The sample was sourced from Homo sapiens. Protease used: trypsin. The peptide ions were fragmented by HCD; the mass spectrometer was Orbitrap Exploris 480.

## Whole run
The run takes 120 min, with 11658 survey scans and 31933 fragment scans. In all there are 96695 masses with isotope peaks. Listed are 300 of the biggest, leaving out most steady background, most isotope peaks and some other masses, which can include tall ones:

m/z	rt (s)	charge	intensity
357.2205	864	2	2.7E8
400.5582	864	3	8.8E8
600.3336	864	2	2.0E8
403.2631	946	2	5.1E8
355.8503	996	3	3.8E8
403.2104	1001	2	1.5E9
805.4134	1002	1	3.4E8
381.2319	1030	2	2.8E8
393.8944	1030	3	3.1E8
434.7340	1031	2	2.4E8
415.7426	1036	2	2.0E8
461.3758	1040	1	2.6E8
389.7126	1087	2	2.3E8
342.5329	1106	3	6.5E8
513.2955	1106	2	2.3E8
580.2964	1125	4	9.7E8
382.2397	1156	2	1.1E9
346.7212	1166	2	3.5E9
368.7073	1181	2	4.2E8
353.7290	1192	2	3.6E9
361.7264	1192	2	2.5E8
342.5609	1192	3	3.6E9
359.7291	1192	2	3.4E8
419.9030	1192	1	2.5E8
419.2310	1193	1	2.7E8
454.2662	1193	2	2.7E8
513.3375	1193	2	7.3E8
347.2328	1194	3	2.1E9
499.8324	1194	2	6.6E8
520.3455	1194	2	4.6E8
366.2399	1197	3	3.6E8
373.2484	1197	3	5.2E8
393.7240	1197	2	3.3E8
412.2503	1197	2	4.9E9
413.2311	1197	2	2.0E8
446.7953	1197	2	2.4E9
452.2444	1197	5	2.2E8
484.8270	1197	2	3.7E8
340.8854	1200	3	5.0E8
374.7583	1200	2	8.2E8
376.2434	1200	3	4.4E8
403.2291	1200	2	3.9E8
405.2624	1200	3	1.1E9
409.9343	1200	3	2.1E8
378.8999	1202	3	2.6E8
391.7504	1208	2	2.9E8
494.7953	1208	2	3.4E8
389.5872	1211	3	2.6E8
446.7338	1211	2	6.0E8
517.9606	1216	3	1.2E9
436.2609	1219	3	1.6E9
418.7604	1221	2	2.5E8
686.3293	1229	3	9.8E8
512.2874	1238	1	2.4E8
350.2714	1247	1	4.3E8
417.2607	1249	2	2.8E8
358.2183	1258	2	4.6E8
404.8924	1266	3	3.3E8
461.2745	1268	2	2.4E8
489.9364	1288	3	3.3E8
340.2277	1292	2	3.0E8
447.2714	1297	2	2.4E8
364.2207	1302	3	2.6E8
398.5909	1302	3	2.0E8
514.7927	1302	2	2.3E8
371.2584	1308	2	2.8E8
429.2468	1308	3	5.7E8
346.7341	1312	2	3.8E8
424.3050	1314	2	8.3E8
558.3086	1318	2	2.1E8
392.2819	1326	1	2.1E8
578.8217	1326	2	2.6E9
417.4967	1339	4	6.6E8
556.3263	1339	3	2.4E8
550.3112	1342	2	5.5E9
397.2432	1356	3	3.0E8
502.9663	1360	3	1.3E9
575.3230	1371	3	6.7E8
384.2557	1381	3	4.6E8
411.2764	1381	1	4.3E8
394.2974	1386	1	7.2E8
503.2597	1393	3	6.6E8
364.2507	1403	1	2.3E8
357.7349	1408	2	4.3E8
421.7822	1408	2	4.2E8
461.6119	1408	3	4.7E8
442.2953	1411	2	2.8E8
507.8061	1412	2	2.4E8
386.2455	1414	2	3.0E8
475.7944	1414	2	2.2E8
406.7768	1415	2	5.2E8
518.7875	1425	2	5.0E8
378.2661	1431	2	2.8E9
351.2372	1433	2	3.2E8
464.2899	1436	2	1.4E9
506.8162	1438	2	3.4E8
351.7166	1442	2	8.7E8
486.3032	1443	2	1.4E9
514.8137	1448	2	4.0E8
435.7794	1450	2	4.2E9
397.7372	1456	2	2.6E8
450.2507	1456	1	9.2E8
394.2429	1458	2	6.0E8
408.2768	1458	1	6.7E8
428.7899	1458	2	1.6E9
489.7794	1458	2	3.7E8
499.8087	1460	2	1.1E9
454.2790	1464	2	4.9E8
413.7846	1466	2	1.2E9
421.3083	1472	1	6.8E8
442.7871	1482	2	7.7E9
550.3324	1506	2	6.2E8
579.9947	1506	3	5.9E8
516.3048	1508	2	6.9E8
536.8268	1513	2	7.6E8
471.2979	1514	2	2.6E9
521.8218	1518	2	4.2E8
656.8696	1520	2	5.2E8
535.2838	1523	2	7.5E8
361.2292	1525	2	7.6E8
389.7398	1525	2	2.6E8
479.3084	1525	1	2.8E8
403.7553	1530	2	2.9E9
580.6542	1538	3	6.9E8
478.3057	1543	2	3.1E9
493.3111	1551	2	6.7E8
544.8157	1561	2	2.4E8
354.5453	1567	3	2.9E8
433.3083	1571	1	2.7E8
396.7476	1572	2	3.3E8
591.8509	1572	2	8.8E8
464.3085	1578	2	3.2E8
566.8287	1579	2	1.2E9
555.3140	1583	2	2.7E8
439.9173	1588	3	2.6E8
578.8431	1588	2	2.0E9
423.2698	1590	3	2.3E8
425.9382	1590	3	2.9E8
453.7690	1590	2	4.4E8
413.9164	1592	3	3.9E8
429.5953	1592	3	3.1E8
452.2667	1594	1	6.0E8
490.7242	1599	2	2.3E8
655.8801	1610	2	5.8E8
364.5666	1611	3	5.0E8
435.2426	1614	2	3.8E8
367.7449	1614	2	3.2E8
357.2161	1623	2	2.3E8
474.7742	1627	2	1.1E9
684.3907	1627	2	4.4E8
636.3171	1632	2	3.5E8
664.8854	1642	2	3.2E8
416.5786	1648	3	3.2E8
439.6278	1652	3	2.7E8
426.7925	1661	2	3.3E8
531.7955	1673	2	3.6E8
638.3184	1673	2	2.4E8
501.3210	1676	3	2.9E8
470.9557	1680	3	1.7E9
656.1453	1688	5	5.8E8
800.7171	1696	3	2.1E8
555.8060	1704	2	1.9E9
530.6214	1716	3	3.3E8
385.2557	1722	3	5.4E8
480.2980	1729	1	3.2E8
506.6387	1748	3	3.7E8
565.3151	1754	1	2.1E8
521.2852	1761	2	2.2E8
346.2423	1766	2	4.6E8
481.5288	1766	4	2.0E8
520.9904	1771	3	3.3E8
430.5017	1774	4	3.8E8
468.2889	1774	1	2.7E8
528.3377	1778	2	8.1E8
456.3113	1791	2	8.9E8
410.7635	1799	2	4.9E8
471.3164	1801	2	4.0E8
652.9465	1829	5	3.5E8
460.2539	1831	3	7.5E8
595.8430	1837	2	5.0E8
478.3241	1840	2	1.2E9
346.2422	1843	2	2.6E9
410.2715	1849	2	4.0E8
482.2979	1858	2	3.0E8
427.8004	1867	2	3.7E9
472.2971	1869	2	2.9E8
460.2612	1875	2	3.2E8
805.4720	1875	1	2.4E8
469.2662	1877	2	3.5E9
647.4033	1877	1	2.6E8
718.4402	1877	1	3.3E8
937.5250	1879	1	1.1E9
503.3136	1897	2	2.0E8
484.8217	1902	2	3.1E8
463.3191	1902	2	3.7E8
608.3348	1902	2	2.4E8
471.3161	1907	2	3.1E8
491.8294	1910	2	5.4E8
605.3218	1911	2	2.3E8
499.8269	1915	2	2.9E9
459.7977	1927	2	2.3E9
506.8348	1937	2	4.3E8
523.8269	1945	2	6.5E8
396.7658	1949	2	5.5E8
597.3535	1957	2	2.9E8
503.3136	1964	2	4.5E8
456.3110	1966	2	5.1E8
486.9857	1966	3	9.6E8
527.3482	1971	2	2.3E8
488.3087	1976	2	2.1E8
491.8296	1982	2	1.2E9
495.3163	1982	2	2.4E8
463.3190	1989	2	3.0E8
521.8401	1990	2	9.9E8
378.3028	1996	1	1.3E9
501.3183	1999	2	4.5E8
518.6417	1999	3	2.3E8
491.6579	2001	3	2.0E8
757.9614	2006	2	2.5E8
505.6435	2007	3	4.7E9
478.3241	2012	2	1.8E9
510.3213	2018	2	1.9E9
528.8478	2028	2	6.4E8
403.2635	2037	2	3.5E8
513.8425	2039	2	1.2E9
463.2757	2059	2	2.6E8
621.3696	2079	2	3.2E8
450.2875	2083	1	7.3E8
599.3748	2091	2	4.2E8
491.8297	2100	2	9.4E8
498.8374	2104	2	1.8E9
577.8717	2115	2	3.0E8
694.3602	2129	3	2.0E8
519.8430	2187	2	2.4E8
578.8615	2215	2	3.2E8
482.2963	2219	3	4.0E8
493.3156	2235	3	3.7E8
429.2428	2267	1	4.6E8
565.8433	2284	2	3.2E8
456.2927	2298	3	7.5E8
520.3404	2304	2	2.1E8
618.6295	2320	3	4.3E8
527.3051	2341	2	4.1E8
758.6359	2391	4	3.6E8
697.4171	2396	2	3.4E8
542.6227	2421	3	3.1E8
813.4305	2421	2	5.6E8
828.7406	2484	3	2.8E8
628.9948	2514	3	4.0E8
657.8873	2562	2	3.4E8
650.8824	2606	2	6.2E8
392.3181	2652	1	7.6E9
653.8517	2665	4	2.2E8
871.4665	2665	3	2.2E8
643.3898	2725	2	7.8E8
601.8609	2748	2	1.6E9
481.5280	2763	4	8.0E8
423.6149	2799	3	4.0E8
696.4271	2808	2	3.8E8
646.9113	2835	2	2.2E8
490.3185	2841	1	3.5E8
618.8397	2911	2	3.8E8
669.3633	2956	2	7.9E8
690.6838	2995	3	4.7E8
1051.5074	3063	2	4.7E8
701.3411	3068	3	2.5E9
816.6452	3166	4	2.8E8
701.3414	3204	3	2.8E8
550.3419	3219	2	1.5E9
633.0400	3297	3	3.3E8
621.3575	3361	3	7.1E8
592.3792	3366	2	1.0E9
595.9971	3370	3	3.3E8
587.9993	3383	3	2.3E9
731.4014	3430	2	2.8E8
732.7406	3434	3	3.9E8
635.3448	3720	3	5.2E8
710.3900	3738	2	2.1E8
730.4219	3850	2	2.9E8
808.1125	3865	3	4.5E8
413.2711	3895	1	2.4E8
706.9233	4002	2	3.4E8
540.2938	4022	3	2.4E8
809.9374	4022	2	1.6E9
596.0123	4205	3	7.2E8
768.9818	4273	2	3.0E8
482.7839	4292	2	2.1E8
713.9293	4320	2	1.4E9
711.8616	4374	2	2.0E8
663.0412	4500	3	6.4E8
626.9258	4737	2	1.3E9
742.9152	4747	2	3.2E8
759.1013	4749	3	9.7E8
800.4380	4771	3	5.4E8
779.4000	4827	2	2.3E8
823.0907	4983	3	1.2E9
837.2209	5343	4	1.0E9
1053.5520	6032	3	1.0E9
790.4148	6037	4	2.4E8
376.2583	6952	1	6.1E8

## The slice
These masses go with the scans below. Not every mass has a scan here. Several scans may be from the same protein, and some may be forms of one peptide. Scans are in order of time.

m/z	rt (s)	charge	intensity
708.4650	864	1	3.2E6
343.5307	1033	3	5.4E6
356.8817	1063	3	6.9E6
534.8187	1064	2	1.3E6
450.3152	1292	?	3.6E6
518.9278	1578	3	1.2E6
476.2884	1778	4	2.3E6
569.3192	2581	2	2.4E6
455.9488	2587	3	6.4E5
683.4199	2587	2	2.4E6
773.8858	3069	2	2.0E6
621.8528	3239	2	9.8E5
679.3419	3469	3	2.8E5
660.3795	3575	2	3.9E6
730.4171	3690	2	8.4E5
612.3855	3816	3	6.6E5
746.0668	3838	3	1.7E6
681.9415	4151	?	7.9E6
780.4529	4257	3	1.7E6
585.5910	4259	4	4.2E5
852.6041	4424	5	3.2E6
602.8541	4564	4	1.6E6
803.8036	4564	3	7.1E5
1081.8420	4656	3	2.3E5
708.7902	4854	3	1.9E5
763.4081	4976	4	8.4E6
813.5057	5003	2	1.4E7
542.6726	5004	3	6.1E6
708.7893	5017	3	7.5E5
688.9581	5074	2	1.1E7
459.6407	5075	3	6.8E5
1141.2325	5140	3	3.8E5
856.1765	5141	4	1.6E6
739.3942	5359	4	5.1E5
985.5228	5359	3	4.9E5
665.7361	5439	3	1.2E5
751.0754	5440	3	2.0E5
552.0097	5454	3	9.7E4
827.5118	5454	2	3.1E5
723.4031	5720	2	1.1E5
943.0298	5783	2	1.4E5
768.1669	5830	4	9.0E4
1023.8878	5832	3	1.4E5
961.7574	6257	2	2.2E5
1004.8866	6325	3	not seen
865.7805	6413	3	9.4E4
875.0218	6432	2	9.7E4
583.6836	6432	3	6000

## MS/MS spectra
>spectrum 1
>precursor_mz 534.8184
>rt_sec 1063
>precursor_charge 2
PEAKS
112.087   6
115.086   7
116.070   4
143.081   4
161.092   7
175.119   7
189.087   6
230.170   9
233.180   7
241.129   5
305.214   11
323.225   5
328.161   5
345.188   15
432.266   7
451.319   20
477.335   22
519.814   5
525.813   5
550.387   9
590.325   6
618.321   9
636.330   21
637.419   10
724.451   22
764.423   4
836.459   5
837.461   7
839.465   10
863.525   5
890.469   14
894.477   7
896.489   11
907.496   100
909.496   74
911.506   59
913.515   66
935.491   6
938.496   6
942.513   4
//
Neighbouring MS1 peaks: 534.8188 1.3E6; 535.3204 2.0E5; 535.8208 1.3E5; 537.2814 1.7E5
Candidate sequences:
* STRSSVK(+304.21) (confidence 99%)
Fragment ions: 724.451 y4, 451.319 y1, 345.188 b3, 305.214 intact tag, 637.419 y3, 618.321 b6, 550.387 y2, 432.266 y5-NH3(2+), 161.092 a2, 590.325 a6, 189.087 b2, 112.087 immonium R-NH3, 328.161 b3-NH3, 525.813 p-H2O(2+), 863.525 y5-NH3

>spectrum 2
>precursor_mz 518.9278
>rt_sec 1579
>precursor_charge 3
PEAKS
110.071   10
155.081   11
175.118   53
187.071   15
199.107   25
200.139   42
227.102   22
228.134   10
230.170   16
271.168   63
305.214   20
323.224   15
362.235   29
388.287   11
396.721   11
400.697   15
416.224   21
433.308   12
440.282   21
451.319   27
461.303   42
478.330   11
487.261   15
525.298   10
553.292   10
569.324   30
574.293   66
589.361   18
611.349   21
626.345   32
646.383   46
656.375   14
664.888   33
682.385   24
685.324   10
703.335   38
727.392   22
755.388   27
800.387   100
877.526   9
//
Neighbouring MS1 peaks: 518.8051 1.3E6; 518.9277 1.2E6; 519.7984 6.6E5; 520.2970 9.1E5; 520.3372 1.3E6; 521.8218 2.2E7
Candidate sequences:
* (+304.21)-TYGEPESAGPSR (confidence 99%)
Fragment ions: 800.387 y8, 574.293 y6, 175.118 y1, 703.335 y7, 626.345 b3, 569.324 b2, 755.388 b4, 727.392 a4, 416.224 y4, 305.214 intact tag, 400.697 y8(2+), 487.261 y5, 685.324 y7-H2O

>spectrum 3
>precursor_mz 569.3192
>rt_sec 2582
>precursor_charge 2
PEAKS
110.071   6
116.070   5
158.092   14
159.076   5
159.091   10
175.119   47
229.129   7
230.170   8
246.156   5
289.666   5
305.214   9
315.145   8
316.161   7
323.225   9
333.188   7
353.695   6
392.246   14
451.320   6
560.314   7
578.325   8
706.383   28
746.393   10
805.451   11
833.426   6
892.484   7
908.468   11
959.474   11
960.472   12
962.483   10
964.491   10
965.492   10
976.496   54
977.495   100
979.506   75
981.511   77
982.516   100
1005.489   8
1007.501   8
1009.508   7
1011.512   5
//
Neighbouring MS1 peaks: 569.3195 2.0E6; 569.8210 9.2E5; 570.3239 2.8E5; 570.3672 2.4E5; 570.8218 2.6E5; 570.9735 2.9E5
Candidate sequences:
* (+304.21)-SWQVSAR (confidence 99%)
Fragment ions: 175.119 y1, 706.383 b3, 392.246 b1, 158.092 y1-NH3, 805.451 b4, 746.393 y6, 159.091 immonium W, 305.214 intact tag, 578.325 b2, 229.129 y2-NH3, 892.484 b5, 316.161 y3-NH3, 560.314 y5, 333.188 y3, 246.156 y2

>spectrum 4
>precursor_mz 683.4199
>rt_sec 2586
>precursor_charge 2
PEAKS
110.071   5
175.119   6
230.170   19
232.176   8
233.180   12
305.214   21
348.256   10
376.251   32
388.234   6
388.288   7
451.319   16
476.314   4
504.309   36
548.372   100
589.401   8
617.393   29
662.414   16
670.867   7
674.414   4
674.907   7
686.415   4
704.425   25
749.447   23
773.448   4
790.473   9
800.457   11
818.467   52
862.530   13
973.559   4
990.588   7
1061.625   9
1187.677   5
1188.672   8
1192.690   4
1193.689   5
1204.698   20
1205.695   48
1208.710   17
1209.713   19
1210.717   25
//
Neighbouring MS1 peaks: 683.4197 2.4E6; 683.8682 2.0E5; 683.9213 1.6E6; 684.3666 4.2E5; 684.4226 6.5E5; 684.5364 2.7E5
Candidate sequences:
* (+304.21)-AQLSNPK(+304.21) (confidence 99%)
Fragment ions: 548.372 y2, 818.467 b5, 504.309 b2, 376.251 b1, 617.393 b3, 704.425 b4, 749.447 y4, 305.214 intact tag, 662.414 y3, 451.319 y1, 862.530 y5, 800.457 b5-H2O, 348.256 a1, 790.473 a5, 589.401 a3, 674.907 p-NH3(2+), 990.588 y6, 476.314 a2, 674.414 p-H2O(2+), 973.559 y6-NH3, 686.415 b4-H2O

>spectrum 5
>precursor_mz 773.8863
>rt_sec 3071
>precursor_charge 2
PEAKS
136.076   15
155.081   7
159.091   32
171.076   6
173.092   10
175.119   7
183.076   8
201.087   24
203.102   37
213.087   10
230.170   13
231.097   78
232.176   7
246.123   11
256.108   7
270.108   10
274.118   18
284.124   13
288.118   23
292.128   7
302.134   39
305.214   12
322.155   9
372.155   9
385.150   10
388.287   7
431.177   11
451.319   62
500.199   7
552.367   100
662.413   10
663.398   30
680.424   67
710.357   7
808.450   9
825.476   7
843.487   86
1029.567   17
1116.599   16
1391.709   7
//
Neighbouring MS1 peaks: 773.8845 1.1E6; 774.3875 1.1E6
Candidate sequences:
* TEAESWYQTK(+304.21) (confidence 99%)
Fragment ions: 552.367 y2, 843.487 y4, 231.097 b2, 680.424 y3, 451.319 y1, 302.134 b3, 203.102 a2, 159.091 immonium W, 663.398 y3-NH3, 201.087 int EA, 288.118 int AES, 274.118 int SW, 1029.567 y5, 1116.599 y6, 136.076 immonium Y, 284.124 b3-H2O, 305.214 intact tag, 246.123 int SW-CO, 431.177 b4, 213.087 b2-H2O, 662.413 y3-H2O, 270.108 int AES-H2O, 173.092 int EA-CO, 183.076 int EA-H2O, 825.476 y4-H2O, 500.199 b5-H2O, 256.108 int SW-H2O, 292.128 int YQ

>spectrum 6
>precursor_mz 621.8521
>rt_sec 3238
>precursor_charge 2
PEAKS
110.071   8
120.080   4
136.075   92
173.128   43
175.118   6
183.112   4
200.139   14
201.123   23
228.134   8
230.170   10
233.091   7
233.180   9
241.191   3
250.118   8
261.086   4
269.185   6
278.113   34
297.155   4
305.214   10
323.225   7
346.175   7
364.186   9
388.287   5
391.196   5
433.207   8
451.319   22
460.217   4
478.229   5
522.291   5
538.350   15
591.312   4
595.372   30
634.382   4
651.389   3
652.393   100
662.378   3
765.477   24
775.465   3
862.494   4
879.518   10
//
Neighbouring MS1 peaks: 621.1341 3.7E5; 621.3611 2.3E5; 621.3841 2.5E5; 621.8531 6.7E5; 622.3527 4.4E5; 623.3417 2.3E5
Candidate sequences:
* SLYNLGGSK(+304.21) (confidence 99%)
Fragment ions: 652.393 y4, 136.075 immonium Y, 173.128 a2, 278.113 int YN, 595.372 y3, 765.477 y5, 201.123 b2, 451.319 y1, 538.350 y2, 200.139 int NL-CO, 305.214 intact tag, 879.518 y6, 364.186 b3, 228.134 int NL, 250.118 int YN-CO, 346.175 b3-H2O, 478.229 b4, 391.196 int LYN, 634.382 y4-H2O, 862.494 y6-NH3, 183.112 b2-H2O, 591.312 b5, 460.217 b4-H2O

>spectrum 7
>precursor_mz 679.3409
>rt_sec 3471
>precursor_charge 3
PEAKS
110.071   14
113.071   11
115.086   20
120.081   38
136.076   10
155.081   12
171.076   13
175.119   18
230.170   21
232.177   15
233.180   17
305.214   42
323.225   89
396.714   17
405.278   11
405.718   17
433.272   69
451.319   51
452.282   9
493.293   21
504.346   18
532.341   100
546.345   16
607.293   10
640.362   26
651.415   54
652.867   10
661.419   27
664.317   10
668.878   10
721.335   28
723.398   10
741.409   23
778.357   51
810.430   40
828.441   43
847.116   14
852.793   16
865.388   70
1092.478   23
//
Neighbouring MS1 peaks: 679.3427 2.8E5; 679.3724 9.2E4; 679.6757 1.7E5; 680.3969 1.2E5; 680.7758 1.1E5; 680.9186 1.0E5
Candidate sequences:
* (+304.21)-TSFTSVSRSGGGGGGGFGR selected as M+1 (confidence 90%)
Fragment ions: 865.388 y11, 778.357 y10, 828.441 b5, 305.214 intact tag, 810.430 b5-H2O, 120.081 immonium F, 721.335 y9, 640.362 b3, 741.409 b4, 493.293 b2, 175.119 y1, 664.317 y8, 607.293 y7, 723.398 b4-H2O

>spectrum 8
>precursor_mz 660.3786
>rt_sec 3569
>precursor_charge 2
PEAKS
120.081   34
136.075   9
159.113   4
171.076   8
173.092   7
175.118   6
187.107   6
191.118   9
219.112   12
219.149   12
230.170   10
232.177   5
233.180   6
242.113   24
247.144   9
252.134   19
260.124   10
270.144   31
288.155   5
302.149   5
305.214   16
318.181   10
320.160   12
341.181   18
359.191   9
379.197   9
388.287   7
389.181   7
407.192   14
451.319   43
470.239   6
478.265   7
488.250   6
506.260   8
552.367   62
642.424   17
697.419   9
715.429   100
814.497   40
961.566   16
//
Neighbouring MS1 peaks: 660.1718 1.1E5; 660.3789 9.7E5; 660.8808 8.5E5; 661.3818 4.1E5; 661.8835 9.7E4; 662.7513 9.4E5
Candidate sequences:
* VSTAFVYTK(+304.21) (confidence 99%)
Fragment ions: 715.429 y3, 552.367 y2, 451.319 y1, 814.497 y4, 120.081 immonium F, 270.144 b3-H2O, 242.113 int STA-H2O, 341.181 b4-H2O, 305.214 intact tag, 961.566 y5, 407.192 int STAF, 320.160 int TAF, 219.112 int AF, 219.149 int FV-CO, 318.181 int AFV, 260.124 int STA, 136.075 immonium Y, 697.419 y3-H2O, 191.118 int AF-CO, 359.191 b4, 247.144 int FV, 506.260 b5, 173.092 int TA, 478.265 a5, 488.250 b5-H2O, 187.107 b2, 288.155 b3, 302.149 int TAF-H2O, 159.113 a2

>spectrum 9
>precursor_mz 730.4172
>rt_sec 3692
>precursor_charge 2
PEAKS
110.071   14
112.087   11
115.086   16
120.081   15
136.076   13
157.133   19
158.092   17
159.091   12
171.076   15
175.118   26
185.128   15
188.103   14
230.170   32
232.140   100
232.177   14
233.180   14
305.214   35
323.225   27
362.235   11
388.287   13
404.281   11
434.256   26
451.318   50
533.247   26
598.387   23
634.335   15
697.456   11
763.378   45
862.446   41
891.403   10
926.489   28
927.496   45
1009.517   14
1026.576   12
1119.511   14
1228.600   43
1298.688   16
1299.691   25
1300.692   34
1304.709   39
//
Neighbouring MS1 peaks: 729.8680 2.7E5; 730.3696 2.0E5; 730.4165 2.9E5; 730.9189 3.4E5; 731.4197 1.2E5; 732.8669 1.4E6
Candidate sequences:
* (+304.21)-EAQ(+0.98)EVFK(+304.21) (confidence 98%)
Fragment ions: 451.318 y1, 763.378 b4, 862.446 b5, 305.214 intact tag, 434.256 b1, 598.387 y2, 634.335 b3, 120.081 immonium F, 1009.517 b6, 1026.576 y6, 697.456 y3

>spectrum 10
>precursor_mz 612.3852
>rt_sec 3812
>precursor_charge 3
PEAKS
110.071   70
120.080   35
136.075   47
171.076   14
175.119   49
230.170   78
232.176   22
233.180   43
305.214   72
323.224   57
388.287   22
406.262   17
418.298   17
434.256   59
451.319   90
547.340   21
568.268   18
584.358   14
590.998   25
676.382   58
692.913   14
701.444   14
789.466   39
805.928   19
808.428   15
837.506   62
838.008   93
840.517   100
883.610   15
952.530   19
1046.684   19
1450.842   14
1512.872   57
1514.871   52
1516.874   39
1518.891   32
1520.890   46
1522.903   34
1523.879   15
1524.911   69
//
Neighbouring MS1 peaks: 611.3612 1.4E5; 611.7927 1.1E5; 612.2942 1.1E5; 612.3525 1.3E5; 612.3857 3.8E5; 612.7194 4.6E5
Candidate sequences:
* (+304.21)-EIQ(+0.98)IYK(+304.21)K(+304.21) (confidence 99%)
Fragment ions: 451.319 y1, 305.214 intact tag, 434.256 b1, 676.382 b3, 136.075 immonium Y, 789.466 b4, 547.340 b2, 1046.684 y3, 952.530 b5, 406.262 a1, 692.913 b6(2+), 701.444 y6(2+)

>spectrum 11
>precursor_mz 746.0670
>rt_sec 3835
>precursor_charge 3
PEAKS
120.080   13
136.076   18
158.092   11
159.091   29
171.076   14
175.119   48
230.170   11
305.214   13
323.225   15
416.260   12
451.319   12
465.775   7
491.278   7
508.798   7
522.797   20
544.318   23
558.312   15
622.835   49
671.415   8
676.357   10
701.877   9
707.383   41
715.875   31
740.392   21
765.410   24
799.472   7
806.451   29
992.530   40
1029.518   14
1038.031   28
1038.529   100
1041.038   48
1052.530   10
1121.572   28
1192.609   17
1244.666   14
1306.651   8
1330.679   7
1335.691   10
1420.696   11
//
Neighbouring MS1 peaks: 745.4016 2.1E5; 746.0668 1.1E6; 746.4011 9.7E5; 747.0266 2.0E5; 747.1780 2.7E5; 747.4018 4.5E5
Candidate sequences:
* (+304.21)-RNLQNNAEWVYQGAIR (confidence 99%)
Fragment ions: 622.835 b8(2+), 175.119 y1, 707.383 y6, 992.530 y8, 715.875 b9(2+), 806.451 y7, 159.091 immonium W, 1121.572 y9, 765.410 b10(2+), 544.318 y5, 740.392 p-NH3(3+), 522.797 b6(2+), 136.076 immonium Y, 1192.609 y10, 558.312 b7(2+), 1244.666 b8, 305.214 intact tag, 416.260 y4, 158.092 y1-NH3, 1420.696 y12, 671.415 b3-NH3, 1306.651 y11, 465.775 b5(2+), 799.472 b4-NH3

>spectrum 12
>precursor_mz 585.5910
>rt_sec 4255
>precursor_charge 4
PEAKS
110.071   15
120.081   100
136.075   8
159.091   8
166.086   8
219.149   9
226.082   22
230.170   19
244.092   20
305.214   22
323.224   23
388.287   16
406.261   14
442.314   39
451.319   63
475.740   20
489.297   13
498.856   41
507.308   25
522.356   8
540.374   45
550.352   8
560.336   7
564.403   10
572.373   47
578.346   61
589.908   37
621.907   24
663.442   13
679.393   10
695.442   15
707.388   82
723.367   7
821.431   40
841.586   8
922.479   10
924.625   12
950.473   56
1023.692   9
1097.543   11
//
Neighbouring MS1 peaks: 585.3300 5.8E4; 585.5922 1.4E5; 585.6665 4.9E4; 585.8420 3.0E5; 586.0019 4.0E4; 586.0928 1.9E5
Candidate sequences:
* (+304.21)-TTAENEFVM(+15.99)LK(+304.21)K(+304.21) (confidence 99%)
Fragment ions: 120.081 immonium F, 707.388 b4, 451.319 y1, 578.346 b3, 950.473 b6, 572.373 y4(2+), 540.374 y4-CH4SO(2+), 498.856 y3(2+), 821.431 b5, 442.314 y2(2+), 589.908 y5-CH4SO(2+), 507.308 b2, 621.907 y5(2+), 305.214 intact tag, 226.082 int EN-H2O, 244.092 int EN, 695.442 y6(2+), 406.261 b1, 663.442 y6-CH4SO(2+), 489.297 b2-H2O, 1097.543 b7, 922.479 a6, 679.393 a4, 550.352 a3, 560.336 b3-H2O

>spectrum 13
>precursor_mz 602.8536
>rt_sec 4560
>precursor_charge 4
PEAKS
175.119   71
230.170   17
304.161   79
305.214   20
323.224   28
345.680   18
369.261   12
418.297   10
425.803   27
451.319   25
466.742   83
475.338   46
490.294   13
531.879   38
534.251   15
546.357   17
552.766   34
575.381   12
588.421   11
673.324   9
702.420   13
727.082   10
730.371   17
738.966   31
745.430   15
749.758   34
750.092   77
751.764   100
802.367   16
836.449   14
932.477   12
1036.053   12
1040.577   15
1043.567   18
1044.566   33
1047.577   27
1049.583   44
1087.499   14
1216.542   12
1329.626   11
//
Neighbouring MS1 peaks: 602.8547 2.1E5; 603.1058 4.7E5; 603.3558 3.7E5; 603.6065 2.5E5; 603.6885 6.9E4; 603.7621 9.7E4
Candidate sequences:
* (+304.21)-K(+304.21)LVIIEGDLERTEER (confidence 99%)
Fragment ions: 466.742 y7(2+), 304.161 y2, 175.119 y1, 475.338 b3(2+), 531.879 b4(2+), 552.766 y9(2+), 738.966 b8(2+), 425.803 b2(2+), 305.214 intact tag, 345.680 y5(2+), 730.371 y12(2+), 802.367 y6-NH3, 745.430 b14(3+), 534.251 y4, 836.449 y14(2+), 1087.499 y9-NH3, 702.420 b13(3+), 932.477 y7, 1216.542 y10-NH3, 369.261 b1(2+), 588.421 b5(2+), 1329.626 y11-NH3, 673.324 y5-NH3

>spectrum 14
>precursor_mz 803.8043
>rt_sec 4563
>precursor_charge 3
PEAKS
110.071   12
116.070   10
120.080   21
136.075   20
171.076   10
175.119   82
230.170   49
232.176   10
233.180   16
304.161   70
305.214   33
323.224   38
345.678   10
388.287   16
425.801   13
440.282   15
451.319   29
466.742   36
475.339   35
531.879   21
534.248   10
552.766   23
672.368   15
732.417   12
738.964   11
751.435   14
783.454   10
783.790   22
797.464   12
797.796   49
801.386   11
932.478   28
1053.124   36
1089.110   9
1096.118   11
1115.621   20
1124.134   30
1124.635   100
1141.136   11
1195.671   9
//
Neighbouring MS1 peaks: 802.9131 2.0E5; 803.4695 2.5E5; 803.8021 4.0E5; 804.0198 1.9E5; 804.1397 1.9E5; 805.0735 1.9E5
Candidate sequences:
* (+304.21)-K(+304.21)LVIIEGDLERTEER selected as M+1 (confidence 99%)
Fragment ions: 175.119 y1, 304.161 y2, 797.796 p-NH3(3+), 1053.124 b13(2+), 466.742 y7(2+), 475.339 b3(2+), 305.214 intact tag, 932.478 y7, 552.766 y9(2+), 531.879 b4(2+), 425.801 b2(2+), 797.464 p-H2O(3+), 801.386 y6-H2O, 738.964 b8(2+), 534.248 y4, 345.678 y5(2+)

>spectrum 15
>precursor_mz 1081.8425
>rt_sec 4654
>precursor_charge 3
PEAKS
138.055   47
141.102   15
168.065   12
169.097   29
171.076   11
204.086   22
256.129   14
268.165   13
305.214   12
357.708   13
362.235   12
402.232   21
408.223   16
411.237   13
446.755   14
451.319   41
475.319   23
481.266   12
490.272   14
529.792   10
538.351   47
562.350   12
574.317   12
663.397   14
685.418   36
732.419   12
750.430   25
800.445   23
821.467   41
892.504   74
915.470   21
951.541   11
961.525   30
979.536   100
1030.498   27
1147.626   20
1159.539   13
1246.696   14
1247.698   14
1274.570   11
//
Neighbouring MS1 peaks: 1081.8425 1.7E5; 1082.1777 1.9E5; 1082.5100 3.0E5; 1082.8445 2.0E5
Candidate sequences:
* (+304.21)-GISTSAASPAVGTVGM(+15.99)DM(+15.99)DEDDDFSK(+304.21) (confidence 99%)
Fragment ions: 979.536 b8, 892.504 b7, 538.351 y2, 451.319 y1, 821.467 b6, 685.418 y3, 961.525 b8-H2O, 169.097 int PA, 1030.498 y6, 750.430 b5, 800.445 y4, 475.319 b2, 915.470 y5, 1147.626 b10, 141.102 int PA-CO, 663.397 b4, 256.129 int ASP, 1247.698 b11 M+1, 1246.696 b11, 268.165 int PAV, 1159.539 y7, 562.350 b3, 732.419 b5-H2O, 305.214 intact tag, 362.235 b1, 951.541 a8, 1274.570 y8

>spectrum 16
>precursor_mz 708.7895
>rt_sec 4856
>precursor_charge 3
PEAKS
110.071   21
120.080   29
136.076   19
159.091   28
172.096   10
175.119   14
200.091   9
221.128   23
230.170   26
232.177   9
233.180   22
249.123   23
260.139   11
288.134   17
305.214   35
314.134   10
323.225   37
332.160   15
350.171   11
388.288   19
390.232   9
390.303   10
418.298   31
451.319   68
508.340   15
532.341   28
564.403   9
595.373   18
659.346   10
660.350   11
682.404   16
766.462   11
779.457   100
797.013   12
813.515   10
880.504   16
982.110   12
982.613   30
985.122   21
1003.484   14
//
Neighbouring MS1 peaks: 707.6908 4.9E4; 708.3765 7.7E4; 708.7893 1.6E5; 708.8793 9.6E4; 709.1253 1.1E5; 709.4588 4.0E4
Candidate sequences:
* (+304.21)-INPLALK(+304.21)ESVK(+304.21) (confidence 99%)
Fragment ions: 451.319 y1, 305.214 intact tag, 418.298 b1, 532.341 b2, 797.013 y9(2+), 766.462 y4, 390.303 a1, 813.515 b5

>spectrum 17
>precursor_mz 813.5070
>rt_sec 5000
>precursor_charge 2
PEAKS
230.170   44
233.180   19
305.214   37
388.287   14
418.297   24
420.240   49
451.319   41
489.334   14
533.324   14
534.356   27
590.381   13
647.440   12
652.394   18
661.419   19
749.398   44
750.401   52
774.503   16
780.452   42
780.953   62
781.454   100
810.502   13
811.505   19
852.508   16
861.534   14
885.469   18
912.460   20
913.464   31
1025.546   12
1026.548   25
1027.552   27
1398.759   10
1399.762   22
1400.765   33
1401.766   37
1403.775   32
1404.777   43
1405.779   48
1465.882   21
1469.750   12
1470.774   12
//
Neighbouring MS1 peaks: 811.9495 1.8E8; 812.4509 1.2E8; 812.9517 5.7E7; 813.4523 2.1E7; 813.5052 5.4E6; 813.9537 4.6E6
Candidate sequences:
* (+304.21)-LATALSLSNK(+304.21) (confidence 99%)
Fragment ions: 451.319 y1, 305.214 intact tag, 418.297 b1, 661.419 b4, 652.394 y3, 774.503 b5, 852.508 y5, 489.334 b2, 861.534 b6, 590.381 b3

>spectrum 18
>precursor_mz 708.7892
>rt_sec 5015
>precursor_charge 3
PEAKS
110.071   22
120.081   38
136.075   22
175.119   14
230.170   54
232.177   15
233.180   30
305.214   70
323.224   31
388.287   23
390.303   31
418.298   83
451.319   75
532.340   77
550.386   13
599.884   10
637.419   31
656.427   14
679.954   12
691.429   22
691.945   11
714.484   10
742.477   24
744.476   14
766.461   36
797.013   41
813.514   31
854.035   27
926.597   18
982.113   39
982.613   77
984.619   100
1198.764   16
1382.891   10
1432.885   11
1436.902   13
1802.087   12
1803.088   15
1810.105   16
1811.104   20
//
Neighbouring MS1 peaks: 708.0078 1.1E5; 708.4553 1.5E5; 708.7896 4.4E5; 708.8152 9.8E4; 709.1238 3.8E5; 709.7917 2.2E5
Same precursor as scan 16, but 3 min later. The peaks in common include that scan's b1, b2, b5, y1, y4 and y9(2+).
Candidate sequences:
* (+304.21)-INPLALK(+304.21)ESVK(+304.21) (confidence 99%)
Fragment ions: 418.298 b1, 532.340 b2, 451.319 y1, 305.214 intact tag, 797.013 y9(2+), 766.461 y4, 813.514 b5, 390.303 a1, 637.419 y3, 854.035 y10(2+), 742.477 b4, 926.597 b6, 1198.764 y5, 744.476 b8(2+), 656.427 y6(2+), 550.386 y2, 679.954 b7(2+), 691.945 y7(2+), 1382.891 y7, 599.884 y5(2+), 714.484 a4

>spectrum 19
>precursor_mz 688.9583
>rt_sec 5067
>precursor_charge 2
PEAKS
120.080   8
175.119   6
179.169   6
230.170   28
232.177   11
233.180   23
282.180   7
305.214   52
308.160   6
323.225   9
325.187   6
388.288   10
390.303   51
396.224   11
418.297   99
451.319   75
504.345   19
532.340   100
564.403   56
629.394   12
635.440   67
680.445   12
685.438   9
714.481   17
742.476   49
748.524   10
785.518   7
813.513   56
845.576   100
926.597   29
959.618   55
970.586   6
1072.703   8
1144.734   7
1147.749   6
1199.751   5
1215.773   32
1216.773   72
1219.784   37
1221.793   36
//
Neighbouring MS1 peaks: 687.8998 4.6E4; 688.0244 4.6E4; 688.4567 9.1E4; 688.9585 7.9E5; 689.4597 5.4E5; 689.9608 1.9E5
Against scan 18, this peptide measures about 747.44 Da lighter. Recurring here: scan 18's b1, b2, b4, b5, b6 and y1. Moved by the same mass: that scan's y7 to 635.440 (y3 here).
Candidate sequences:
* (+304.21)-INPLALK(+304.21) (confidence 99%)
Fragment ions: 532.340 b2, 845.576 y5, 418.297 b1, 451.319 y1, 635.440 y3, 813.513 b5, 564.403 y2, 959.618 y6, 305.214 intact tag, 390.303 a1, 742.476 b4, 926.597 b6, 504.345 a2, 714.481 a4, 629.394 b3, 680.445 p-NH3(2+), 396.224 int NPLA, 748.524 y4, 282.180 int PLA, 785.518 a5, 325.187 int NPL

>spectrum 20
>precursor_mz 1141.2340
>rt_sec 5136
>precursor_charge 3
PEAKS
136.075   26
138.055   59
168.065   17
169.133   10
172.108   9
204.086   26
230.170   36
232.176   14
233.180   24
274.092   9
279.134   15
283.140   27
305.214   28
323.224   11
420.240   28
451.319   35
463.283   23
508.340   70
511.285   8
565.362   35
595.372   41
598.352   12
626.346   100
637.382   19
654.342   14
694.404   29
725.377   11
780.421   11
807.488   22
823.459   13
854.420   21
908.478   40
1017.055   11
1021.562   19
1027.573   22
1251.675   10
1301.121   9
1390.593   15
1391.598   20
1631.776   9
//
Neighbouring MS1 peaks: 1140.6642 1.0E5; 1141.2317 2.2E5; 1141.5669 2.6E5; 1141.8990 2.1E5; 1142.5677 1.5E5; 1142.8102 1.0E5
Candidate sequences:
* (+304.21)-DFSAEYEEDGK(+304.21)YEGLQEWEGK(+304.21) (confidence 90%)
Fragment ions: 626.346 a3, 508.340 y2, 451.319 y1, 420.240 b1, 305.214 intact tag, 136.075 immonium Y, 854.420 b5, 1391.598 b9 M+1, 637.382 y3, 1390.593 b9, 654.342 b3, 823.459 y4, 725.377 b4

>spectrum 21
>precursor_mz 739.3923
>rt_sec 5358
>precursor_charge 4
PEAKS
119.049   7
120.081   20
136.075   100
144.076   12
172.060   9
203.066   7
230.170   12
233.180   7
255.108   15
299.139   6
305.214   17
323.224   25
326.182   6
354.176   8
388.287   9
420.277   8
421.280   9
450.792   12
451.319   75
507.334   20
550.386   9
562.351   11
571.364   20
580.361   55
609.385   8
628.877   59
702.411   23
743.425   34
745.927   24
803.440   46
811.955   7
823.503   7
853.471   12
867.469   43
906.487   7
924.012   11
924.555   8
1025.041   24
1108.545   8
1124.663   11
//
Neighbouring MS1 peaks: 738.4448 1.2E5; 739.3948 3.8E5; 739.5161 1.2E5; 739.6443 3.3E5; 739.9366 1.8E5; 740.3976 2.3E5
Candidate sequences:
* (+304.21)-YK(+304.21)LQDFSDQLSDYYEK(+304.21) (confidence 99%)
Fragment ions: 136.075 immonium Y, 451.319 y1, 628.877 b5(2+), 580.361 y2, 803.440 b8(2+), 867.469 b9(2+), 743.425 y3, 745.927 b7(2+), 1025.041 b12(2+), 702.411 b6(2+), 507.334 b3(2+), 120.081 immonium F, 571.364 b4(2+), 305.214 intact tag, 450.792 b2(2+), 924.012 b10(2+), 562.351 y2-H2O, 1108.545 y6, 906.487 y4, 203.066 int SD

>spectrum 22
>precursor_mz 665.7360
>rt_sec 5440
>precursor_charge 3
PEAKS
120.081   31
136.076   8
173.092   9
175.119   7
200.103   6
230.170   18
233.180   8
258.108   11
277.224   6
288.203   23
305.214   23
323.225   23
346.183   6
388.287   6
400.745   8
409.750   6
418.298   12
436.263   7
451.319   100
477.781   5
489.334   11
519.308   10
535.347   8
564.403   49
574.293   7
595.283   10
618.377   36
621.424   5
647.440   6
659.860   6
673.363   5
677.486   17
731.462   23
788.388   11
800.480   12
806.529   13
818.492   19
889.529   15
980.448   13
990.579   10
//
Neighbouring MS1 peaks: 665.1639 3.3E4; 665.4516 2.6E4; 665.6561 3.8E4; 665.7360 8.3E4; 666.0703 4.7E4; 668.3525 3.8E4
Candidate sequences:
* (+304.21)-IAELSATAQEIIK(+304.21) (confidence 99%)
Fragment ions: 451.319 y1, 564.403 y2, 618.377 b3, 731.462 b4, 305.214 intact tag, 818.492 b5, 677.486 y3, 889.529 b6, 806.529 y4, 800.480 b5-H2O, 418.298 b1, 489.334 b2, 258.108 int QE, 990.579 b7, 173.092 int AT, 200.103 int AQ

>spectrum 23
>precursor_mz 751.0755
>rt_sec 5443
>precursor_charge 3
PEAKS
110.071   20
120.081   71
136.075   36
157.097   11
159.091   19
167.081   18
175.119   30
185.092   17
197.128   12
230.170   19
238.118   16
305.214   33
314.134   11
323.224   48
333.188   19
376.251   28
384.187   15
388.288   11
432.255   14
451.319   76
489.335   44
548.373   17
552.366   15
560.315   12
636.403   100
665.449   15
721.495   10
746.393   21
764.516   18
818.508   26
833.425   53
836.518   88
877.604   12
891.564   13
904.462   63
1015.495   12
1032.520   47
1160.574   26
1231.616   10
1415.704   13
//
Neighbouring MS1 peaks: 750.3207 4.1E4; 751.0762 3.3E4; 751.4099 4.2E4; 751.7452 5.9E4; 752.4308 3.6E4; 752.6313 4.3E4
Compared with scan 3, this peptide measures about 1113.58 Da heavier. Shared peaks include scan 3's y1, y3, y5 and y6.
Candidate sequences:
* (+304.21)-ALFLSPSAQQASWQVSAR (confidence 99%)
Fragment ions: 636.403 b3, 836.518 b5, 120.081 immonium F, 904.462 y8, 833.425 y7, 1032.520 y9, 489.335 b2, 305.214 intact tag, 175.119 y1, 376.251 b1, 818.508 b5-H2O, 1160.574 y10, 746.393 y6, 159.091 immonium W, 333.188 y3, 167.081 int SP-H2O, 185.092 int SP, 384.187 int PSAQ, 432.255 y4, 1415.704 y13, 1015.495 y9-NH3, 560.315 y5, 157.097 int SP-CO, 1231.616 y11

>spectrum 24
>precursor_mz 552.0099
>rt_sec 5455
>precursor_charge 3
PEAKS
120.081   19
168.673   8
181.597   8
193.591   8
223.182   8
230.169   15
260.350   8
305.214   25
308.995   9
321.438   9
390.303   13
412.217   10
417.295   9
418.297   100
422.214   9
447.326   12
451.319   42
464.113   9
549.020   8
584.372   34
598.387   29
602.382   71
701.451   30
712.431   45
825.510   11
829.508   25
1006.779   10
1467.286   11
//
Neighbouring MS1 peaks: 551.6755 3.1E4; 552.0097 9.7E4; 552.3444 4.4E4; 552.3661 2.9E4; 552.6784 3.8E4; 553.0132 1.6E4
Candidate sequences:
* (+304.21)-IPSVQINFK(+304.21) (confidence 99%)
Fragment ions: 418.297 b1, 602.382 b3, 712.431 y3, 451.319 y1, 584.372 b3-H2O, 701.451 b4, 598.387 y2, 305.214 intact tag, 829.508 b5, 120.081 immonium F, 390.303 a1, 825.510 y4, 412.217 int PSVQ

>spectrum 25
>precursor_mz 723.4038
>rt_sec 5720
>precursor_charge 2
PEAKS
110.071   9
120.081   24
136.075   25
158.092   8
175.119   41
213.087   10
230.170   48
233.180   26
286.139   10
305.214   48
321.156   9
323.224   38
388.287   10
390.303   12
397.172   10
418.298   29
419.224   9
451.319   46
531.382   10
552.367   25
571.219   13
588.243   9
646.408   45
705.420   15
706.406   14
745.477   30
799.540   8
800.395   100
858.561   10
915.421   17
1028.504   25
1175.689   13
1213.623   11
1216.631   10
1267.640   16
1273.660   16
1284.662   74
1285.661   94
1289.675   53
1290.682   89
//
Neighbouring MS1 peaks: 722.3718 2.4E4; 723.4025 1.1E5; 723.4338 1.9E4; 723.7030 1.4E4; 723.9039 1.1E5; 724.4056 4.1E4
Candidate sequences:
* (+304.21)-LIDVISM(+31.99)YR (confidence 85%)
Fragment ions: 800.395 y6, 305.214 intact tag, 646.408 b3, 175.119 y1, 745.477 b4, 418.298 b1, 136.075 immonium Y, 1028.504 y8, 915.421 y7, 571.219 y4-NH3, 390.303 a1, 858.561 b5, 531.382 b2, 321.156 y2-NH3, 588.243 y4, 158.092 y1-NH3

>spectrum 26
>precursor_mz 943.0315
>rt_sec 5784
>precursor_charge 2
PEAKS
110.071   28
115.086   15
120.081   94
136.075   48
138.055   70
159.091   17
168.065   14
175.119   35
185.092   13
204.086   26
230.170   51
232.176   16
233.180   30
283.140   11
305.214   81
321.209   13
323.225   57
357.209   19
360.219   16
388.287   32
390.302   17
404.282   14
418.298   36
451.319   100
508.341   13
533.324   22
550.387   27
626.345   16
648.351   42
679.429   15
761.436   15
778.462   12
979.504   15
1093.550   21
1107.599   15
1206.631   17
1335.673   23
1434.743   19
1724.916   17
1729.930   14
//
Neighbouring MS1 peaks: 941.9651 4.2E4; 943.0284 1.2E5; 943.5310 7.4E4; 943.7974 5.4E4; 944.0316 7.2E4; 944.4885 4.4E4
Candidate sequences:
* (+304.21)-IDDIW(+31.99)NLEVK(+304.21) (confidence 90%)
Fragment ions: 451.319 y1, 305.214 intact tag, 648.351 b3, 418.298 b1, 550.387 y2, 1335.673 b8, 533.324 b2, 1093.550 b6, 1434.743 b9, 159.091 immonium W, 390.302 a1, 1206.631 b7, 979.504 b5, 761.436 b4, 679.429 y3, 1107.599 y6-NH3

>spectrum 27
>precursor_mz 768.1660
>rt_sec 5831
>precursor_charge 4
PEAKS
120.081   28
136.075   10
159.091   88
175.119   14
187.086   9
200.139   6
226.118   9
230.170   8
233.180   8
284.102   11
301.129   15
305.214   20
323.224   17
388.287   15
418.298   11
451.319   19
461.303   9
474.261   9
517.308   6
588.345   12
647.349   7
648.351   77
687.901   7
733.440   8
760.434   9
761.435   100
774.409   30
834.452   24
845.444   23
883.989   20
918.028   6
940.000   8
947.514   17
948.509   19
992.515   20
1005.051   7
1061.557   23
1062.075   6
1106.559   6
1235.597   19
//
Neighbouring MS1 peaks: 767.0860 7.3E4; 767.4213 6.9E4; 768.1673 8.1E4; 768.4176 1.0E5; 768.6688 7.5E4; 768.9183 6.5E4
Against scan 26, this peptide measures about 1184.59 Da heavier. The peaks in common include scan 26's b1, b3 and b4.
Candidate sequences:
* (+304.21)-IDDIWNLEVK(+304.21)ENFAGEATLQR (confidence 99%)
Fragment ions: 761.435 b4, 159.091 immonium W, 648.351 b3, 774.409 y7, 120.081 immonium F, 834.452 y12(2+), 845.444 y8, 1061.557 b6, 883.989 y13(2+), 992.515 y9, 305.214 intact tag, 948.509 y14(2+), 1235.597 y11, 947.514 b5, 301.129 int WN, 175.119 y1, 588.345 y5, 418.298 b1, 733.440 a4, 940.000 y14-NH3(2+), 1005.051 y15(2+), 1106.559 y10, 517.308 y4, 1062.075 y16(2+), 918.028 b10(2+)

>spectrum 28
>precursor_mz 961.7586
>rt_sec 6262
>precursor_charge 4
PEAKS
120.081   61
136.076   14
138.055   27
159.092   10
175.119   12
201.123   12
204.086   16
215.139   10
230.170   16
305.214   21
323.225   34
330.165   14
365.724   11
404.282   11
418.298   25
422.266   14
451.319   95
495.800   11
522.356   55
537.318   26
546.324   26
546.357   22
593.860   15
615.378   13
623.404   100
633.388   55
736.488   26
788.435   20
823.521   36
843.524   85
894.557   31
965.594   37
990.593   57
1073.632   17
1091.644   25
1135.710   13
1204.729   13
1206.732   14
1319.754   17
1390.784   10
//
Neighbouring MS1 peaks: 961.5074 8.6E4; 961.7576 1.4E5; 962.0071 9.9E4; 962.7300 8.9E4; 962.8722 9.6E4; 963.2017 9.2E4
Candidate sequences:
* (+304.21)-IQSPLFTLDANADIGN(+0.98)GTTSANEAGIAASITAK(+304.21) selected as M+2 (confidence 75%)
* (+304.21)-IQSPLFTLDANADIGNGTTSAN(+0.98)EAGIAASITAK(+304.21) selected as M+2 (confidence 10%)
Fragment ions for the first candidate: 623.404 y3, 451.319 y1, 843.524 b5, 120.081 immonium F, 990.593 b6, 522.356 y2, 633.388 b3, 965.594 y7, 823.521 y5, 894.557 y6, 736.488 y4, 418.298 b1, 1091.644 b7, 546.357 b2, 305.214 intact tag, 1319.754 b9, 1073.632 b7-H2O, 330.165 int TLD, 1206.732 y10, 615.378 b3-H2O, 1204.729 b8, 201.123 int SI, 215.139 int TL, 1390.784 b10

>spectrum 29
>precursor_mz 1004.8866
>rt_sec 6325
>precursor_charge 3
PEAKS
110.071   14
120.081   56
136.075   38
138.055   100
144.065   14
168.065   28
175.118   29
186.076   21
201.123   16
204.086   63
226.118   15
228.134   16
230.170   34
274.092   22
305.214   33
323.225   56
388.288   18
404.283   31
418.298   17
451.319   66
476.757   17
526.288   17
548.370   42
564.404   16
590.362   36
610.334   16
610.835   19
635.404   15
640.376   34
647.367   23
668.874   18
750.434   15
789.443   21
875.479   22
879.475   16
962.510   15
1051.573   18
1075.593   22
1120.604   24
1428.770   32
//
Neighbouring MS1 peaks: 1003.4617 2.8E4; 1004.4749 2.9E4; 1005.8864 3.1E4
Candidate sequences:
* (+304.21)-NLDLDSIIAEVK(+304.21)AQYEEIANR (confidence 90%)
Fragment ions: 136.075 immonium Y, 305.214 intact tag, 175.118 y1, 647.367 b3, 875.479 b5, 1075.593 b7, 962.510 b6
Probably mixed in: (+304.21)-DLQQYVSVVVLDEVGLAEDSPK(+304.21), 3+, precursor 1004.55. Ions: 451.319 y1, 548.370 y2, 635.404 y3, 750.434 y4, 789.443 b4, 879.475 y5, 1051.573 b6

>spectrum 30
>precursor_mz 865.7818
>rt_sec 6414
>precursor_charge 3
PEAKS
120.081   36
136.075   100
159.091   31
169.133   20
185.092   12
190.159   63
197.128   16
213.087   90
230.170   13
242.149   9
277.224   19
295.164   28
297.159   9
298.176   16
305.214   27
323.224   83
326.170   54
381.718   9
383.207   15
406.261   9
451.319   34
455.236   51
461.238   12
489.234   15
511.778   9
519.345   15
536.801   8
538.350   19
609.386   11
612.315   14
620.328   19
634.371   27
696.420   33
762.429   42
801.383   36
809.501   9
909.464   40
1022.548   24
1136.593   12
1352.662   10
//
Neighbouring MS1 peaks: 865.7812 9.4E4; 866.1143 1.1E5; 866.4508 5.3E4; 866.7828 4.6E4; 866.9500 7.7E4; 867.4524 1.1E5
Candidate sequences:
* (+304.21)-TIDQM(+15.99)LNSELQWPVPDIYL (confidence 99%)
Fragment ions: 136.075 immonium Y, 326.170 int PDI, 762.429 b4, 909.464 b5, 159.091 immonium W, 295.164 y2, 634.371 b3, 305.214 intact tag, 1022.548 b6, 620.328 y5, 519.345 b2, 383.207 int WPV, 489.234 int PDIY, 1136.593 b7, 1352.662 b9, 406.261 b1

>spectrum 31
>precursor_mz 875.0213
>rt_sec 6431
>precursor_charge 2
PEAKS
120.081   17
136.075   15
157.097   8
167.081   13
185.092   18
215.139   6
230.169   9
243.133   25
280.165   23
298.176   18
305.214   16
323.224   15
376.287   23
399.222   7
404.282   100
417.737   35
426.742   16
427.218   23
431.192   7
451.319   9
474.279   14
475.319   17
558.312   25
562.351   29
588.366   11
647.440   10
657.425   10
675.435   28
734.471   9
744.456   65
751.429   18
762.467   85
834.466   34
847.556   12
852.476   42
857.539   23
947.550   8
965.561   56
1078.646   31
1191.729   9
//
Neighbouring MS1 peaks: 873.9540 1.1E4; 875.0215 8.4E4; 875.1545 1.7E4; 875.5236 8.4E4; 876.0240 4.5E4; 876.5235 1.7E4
Candidate sequences:
* (+304.21)-VPSYTLILPSLEL (confidence 99%)
Fragment ions: 404.282 b1, 965.561 b6, 852.476 b5, 834.466 b5-H2O, 1078.646 b7, 243.133 y2-H2O, 558.312 y5, 376.287 a1, 280.165 int LPS-H2O, 427.218 int PSLE, 751.429 b4, 185.092 int PS, 298.176 int LPS, 305.214 intact tag, 136.075 immonium Y, 167.081 int PS-H2O, 588.366 b3, 1191.729 b8, 947.550 b6-H2O, 157.097 int PS-CO, 215.139 int TL

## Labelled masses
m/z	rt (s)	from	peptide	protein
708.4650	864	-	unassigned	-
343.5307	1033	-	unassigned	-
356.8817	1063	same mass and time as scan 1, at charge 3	STRSSVK(+304.21)	APOB
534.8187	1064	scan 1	STRSSVK(+304.21)	APOB
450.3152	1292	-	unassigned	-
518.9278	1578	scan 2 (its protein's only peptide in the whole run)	(+304.21)-TYGEPESAGPSR	EMD (rests on one peptide)
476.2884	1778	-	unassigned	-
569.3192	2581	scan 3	(+304.21)-SWQVSAR	APOB
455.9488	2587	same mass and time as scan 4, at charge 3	(+304.21)-AQLSNPK(+304.21)	APOB
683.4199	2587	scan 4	(+304.21)-AQLSNPK(+304.21)	APOB
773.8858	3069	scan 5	TEAESWYQTK(+304.21)	KRT5 (or a close relative), a contaminant
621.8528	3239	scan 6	SLYNLGGSK(+304.21)	KRT5 (or a close relative), a contaminant
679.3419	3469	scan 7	(+304.21)-TSFTSVSRSGGGGGGGFGR selected as M+1	KRT5 (or a close relative), a contaminant
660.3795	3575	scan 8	VSTAFVYTK(+304.21)	APOB
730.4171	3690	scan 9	(+304.21)-EAQ(+0.98)EVFK(+304.21)	APOB
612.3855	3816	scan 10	(+304.21)-EIQ(+0.98)IYK(+304.21)K(+304.21)	APOB
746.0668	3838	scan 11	(+304.21)-RNLQNNAEWVYQGAIR	APOB
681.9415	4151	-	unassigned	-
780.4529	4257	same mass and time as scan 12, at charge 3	(+304.21)-TTAENEFVM(+15.99)LK(+304.21)K(+304.21)	KRT5 (or a close relative), a contaminant
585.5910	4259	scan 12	(+304.21)-TTAENEFVM(+15.99)LK(+304.21)K(+304.21)	KRT5 (or a close relative), a contaminant
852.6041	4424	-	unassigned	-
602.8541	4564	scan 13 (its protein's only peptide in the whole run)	(+304.21)-K(+304.21)LVIIEGDLERTEER	TPM3 (rests on one peptide)
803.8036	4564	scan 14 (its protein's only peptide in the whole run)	(+304.21)-K(+304.21)LVIIEGDLERTEER selected as M+1	TPM3 (rests on one peptide)
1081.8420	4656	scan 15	(+304.21)-GISTSAASPAVGTVGM(+15.99)DM(+15.99)DEDDDFSK(+304.21)	APOB
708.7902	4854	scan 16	(+304.21)-INPLALK(+304.21)ESVK(+304.21)	APOB
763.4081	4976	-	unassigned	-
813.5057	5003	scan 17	(+304.21)-LATALSLSNK(+304.21)	APOB
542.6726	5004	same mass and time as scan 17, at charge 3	(+304.21)-LATALSLSNK(+304.21)	APOB
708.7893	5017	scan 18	(+304.21)-INPLALK(+304.21)ESVK(+304.21)	APOB
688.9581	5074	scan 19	(+304.21)-INPLALK(+304.21)	APOB
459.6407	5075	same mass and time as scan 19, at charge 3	(+304.21)-INPLALK(+304.21)	APOB
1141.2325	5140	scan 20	(+304.21)-DFSAEYEEDGK(+304.21)YEGLQEWEGK(+304.21)	APOB
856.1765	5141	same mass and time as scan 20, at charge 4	(+304.21)-DFSAEYEEDGK(+304.21)YEGLQEWEGK(+304.21)	APOB
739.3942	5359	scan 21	(+304.21)-YK(+304.21)LQDFSDQLSDYYEK(+304.21)	APOB
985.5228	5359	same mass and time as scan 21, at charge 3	(+304.21)-YK(+304.21)LQDFSDQLSDYYEK(+304.21)	APOB
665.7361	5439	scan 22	(+304.21)-IAELSATAQEIIK(+304.21)	APOB
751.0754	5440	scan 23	(+304.21)-ALFLSPSAQQASWQVSAR	APOB
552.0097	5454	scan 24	(+304.21)-IPSVQINFK(+304.21)	APOB
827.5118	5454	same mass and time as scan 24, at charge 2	(+304.21)-IPSVQINFK(+304.21)	APOB
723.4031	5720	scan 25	(+304.21)-LIDVISM(+31.99)YR	APOB
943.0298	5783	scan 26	(+304.21)-IDDIW(+31.99)NLEVK(+304.21)	APOB
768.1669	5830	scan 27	(+304.21)-IDDIWNLEVK(+304.21)ENFAGEATLQR	APOB
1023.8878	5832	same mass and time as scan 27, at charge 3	(+304.21)-IDDIWNLEVK(+304.21)ENFAGEATLQR	APOB
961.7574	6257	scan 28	(+304.21)-IQSPLFTLDANADIGN(+0.98)GTTSANEAGIAASITAK(+304.21) selected as M+2 (uncertain)	APOB
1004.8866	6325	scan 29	(+304.21)-NLDLDSIIAEVK(+304.21)AQYEEIANR	KRT5 (or a close relative), a contaminant
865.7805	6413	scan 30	(+304.21)-TIDQM(+15.99)LNSELQWPVPDIYL	APOB
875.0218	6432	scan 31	(+304.21)-VPSYTLILPSLEL	APOB
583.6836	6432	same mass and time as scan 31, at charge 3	(+304.21)-VPSYTLILPSLEL	APOB

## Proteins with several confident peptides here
- Scans 1, 3, 4, 8, 9, 10, 11, 15, 16, 17, 18, 19, 20, 21, 22, 23, 24, 25, 26, 27, 28, 30 and 31: 22 peptides of Apolipoprotein B-100 (APOB, P04114). These scans cover residues 2626-2634, 2675-2693, 2764-2796, 2812-2829, 3075-3092, 3292-3304, 3395-3404, 3525-3531, 3538-3558, 3704-3712, 3767-3773, 3953-3973, 3996-4021, 4106-4121, 4262-4270, 4279-4285, 4466-4478 and 4497-4512 of its 4563 residues.
- Scans 5, 6, 7, 12 and 29: 5 peptides of Keratin, type II cytoskeletal 5 (KRT5, P13647), a common contaminant. These scans cover residues 30-48, 64-72, 266-277, 332-352 and 355-364 of its 590 residues.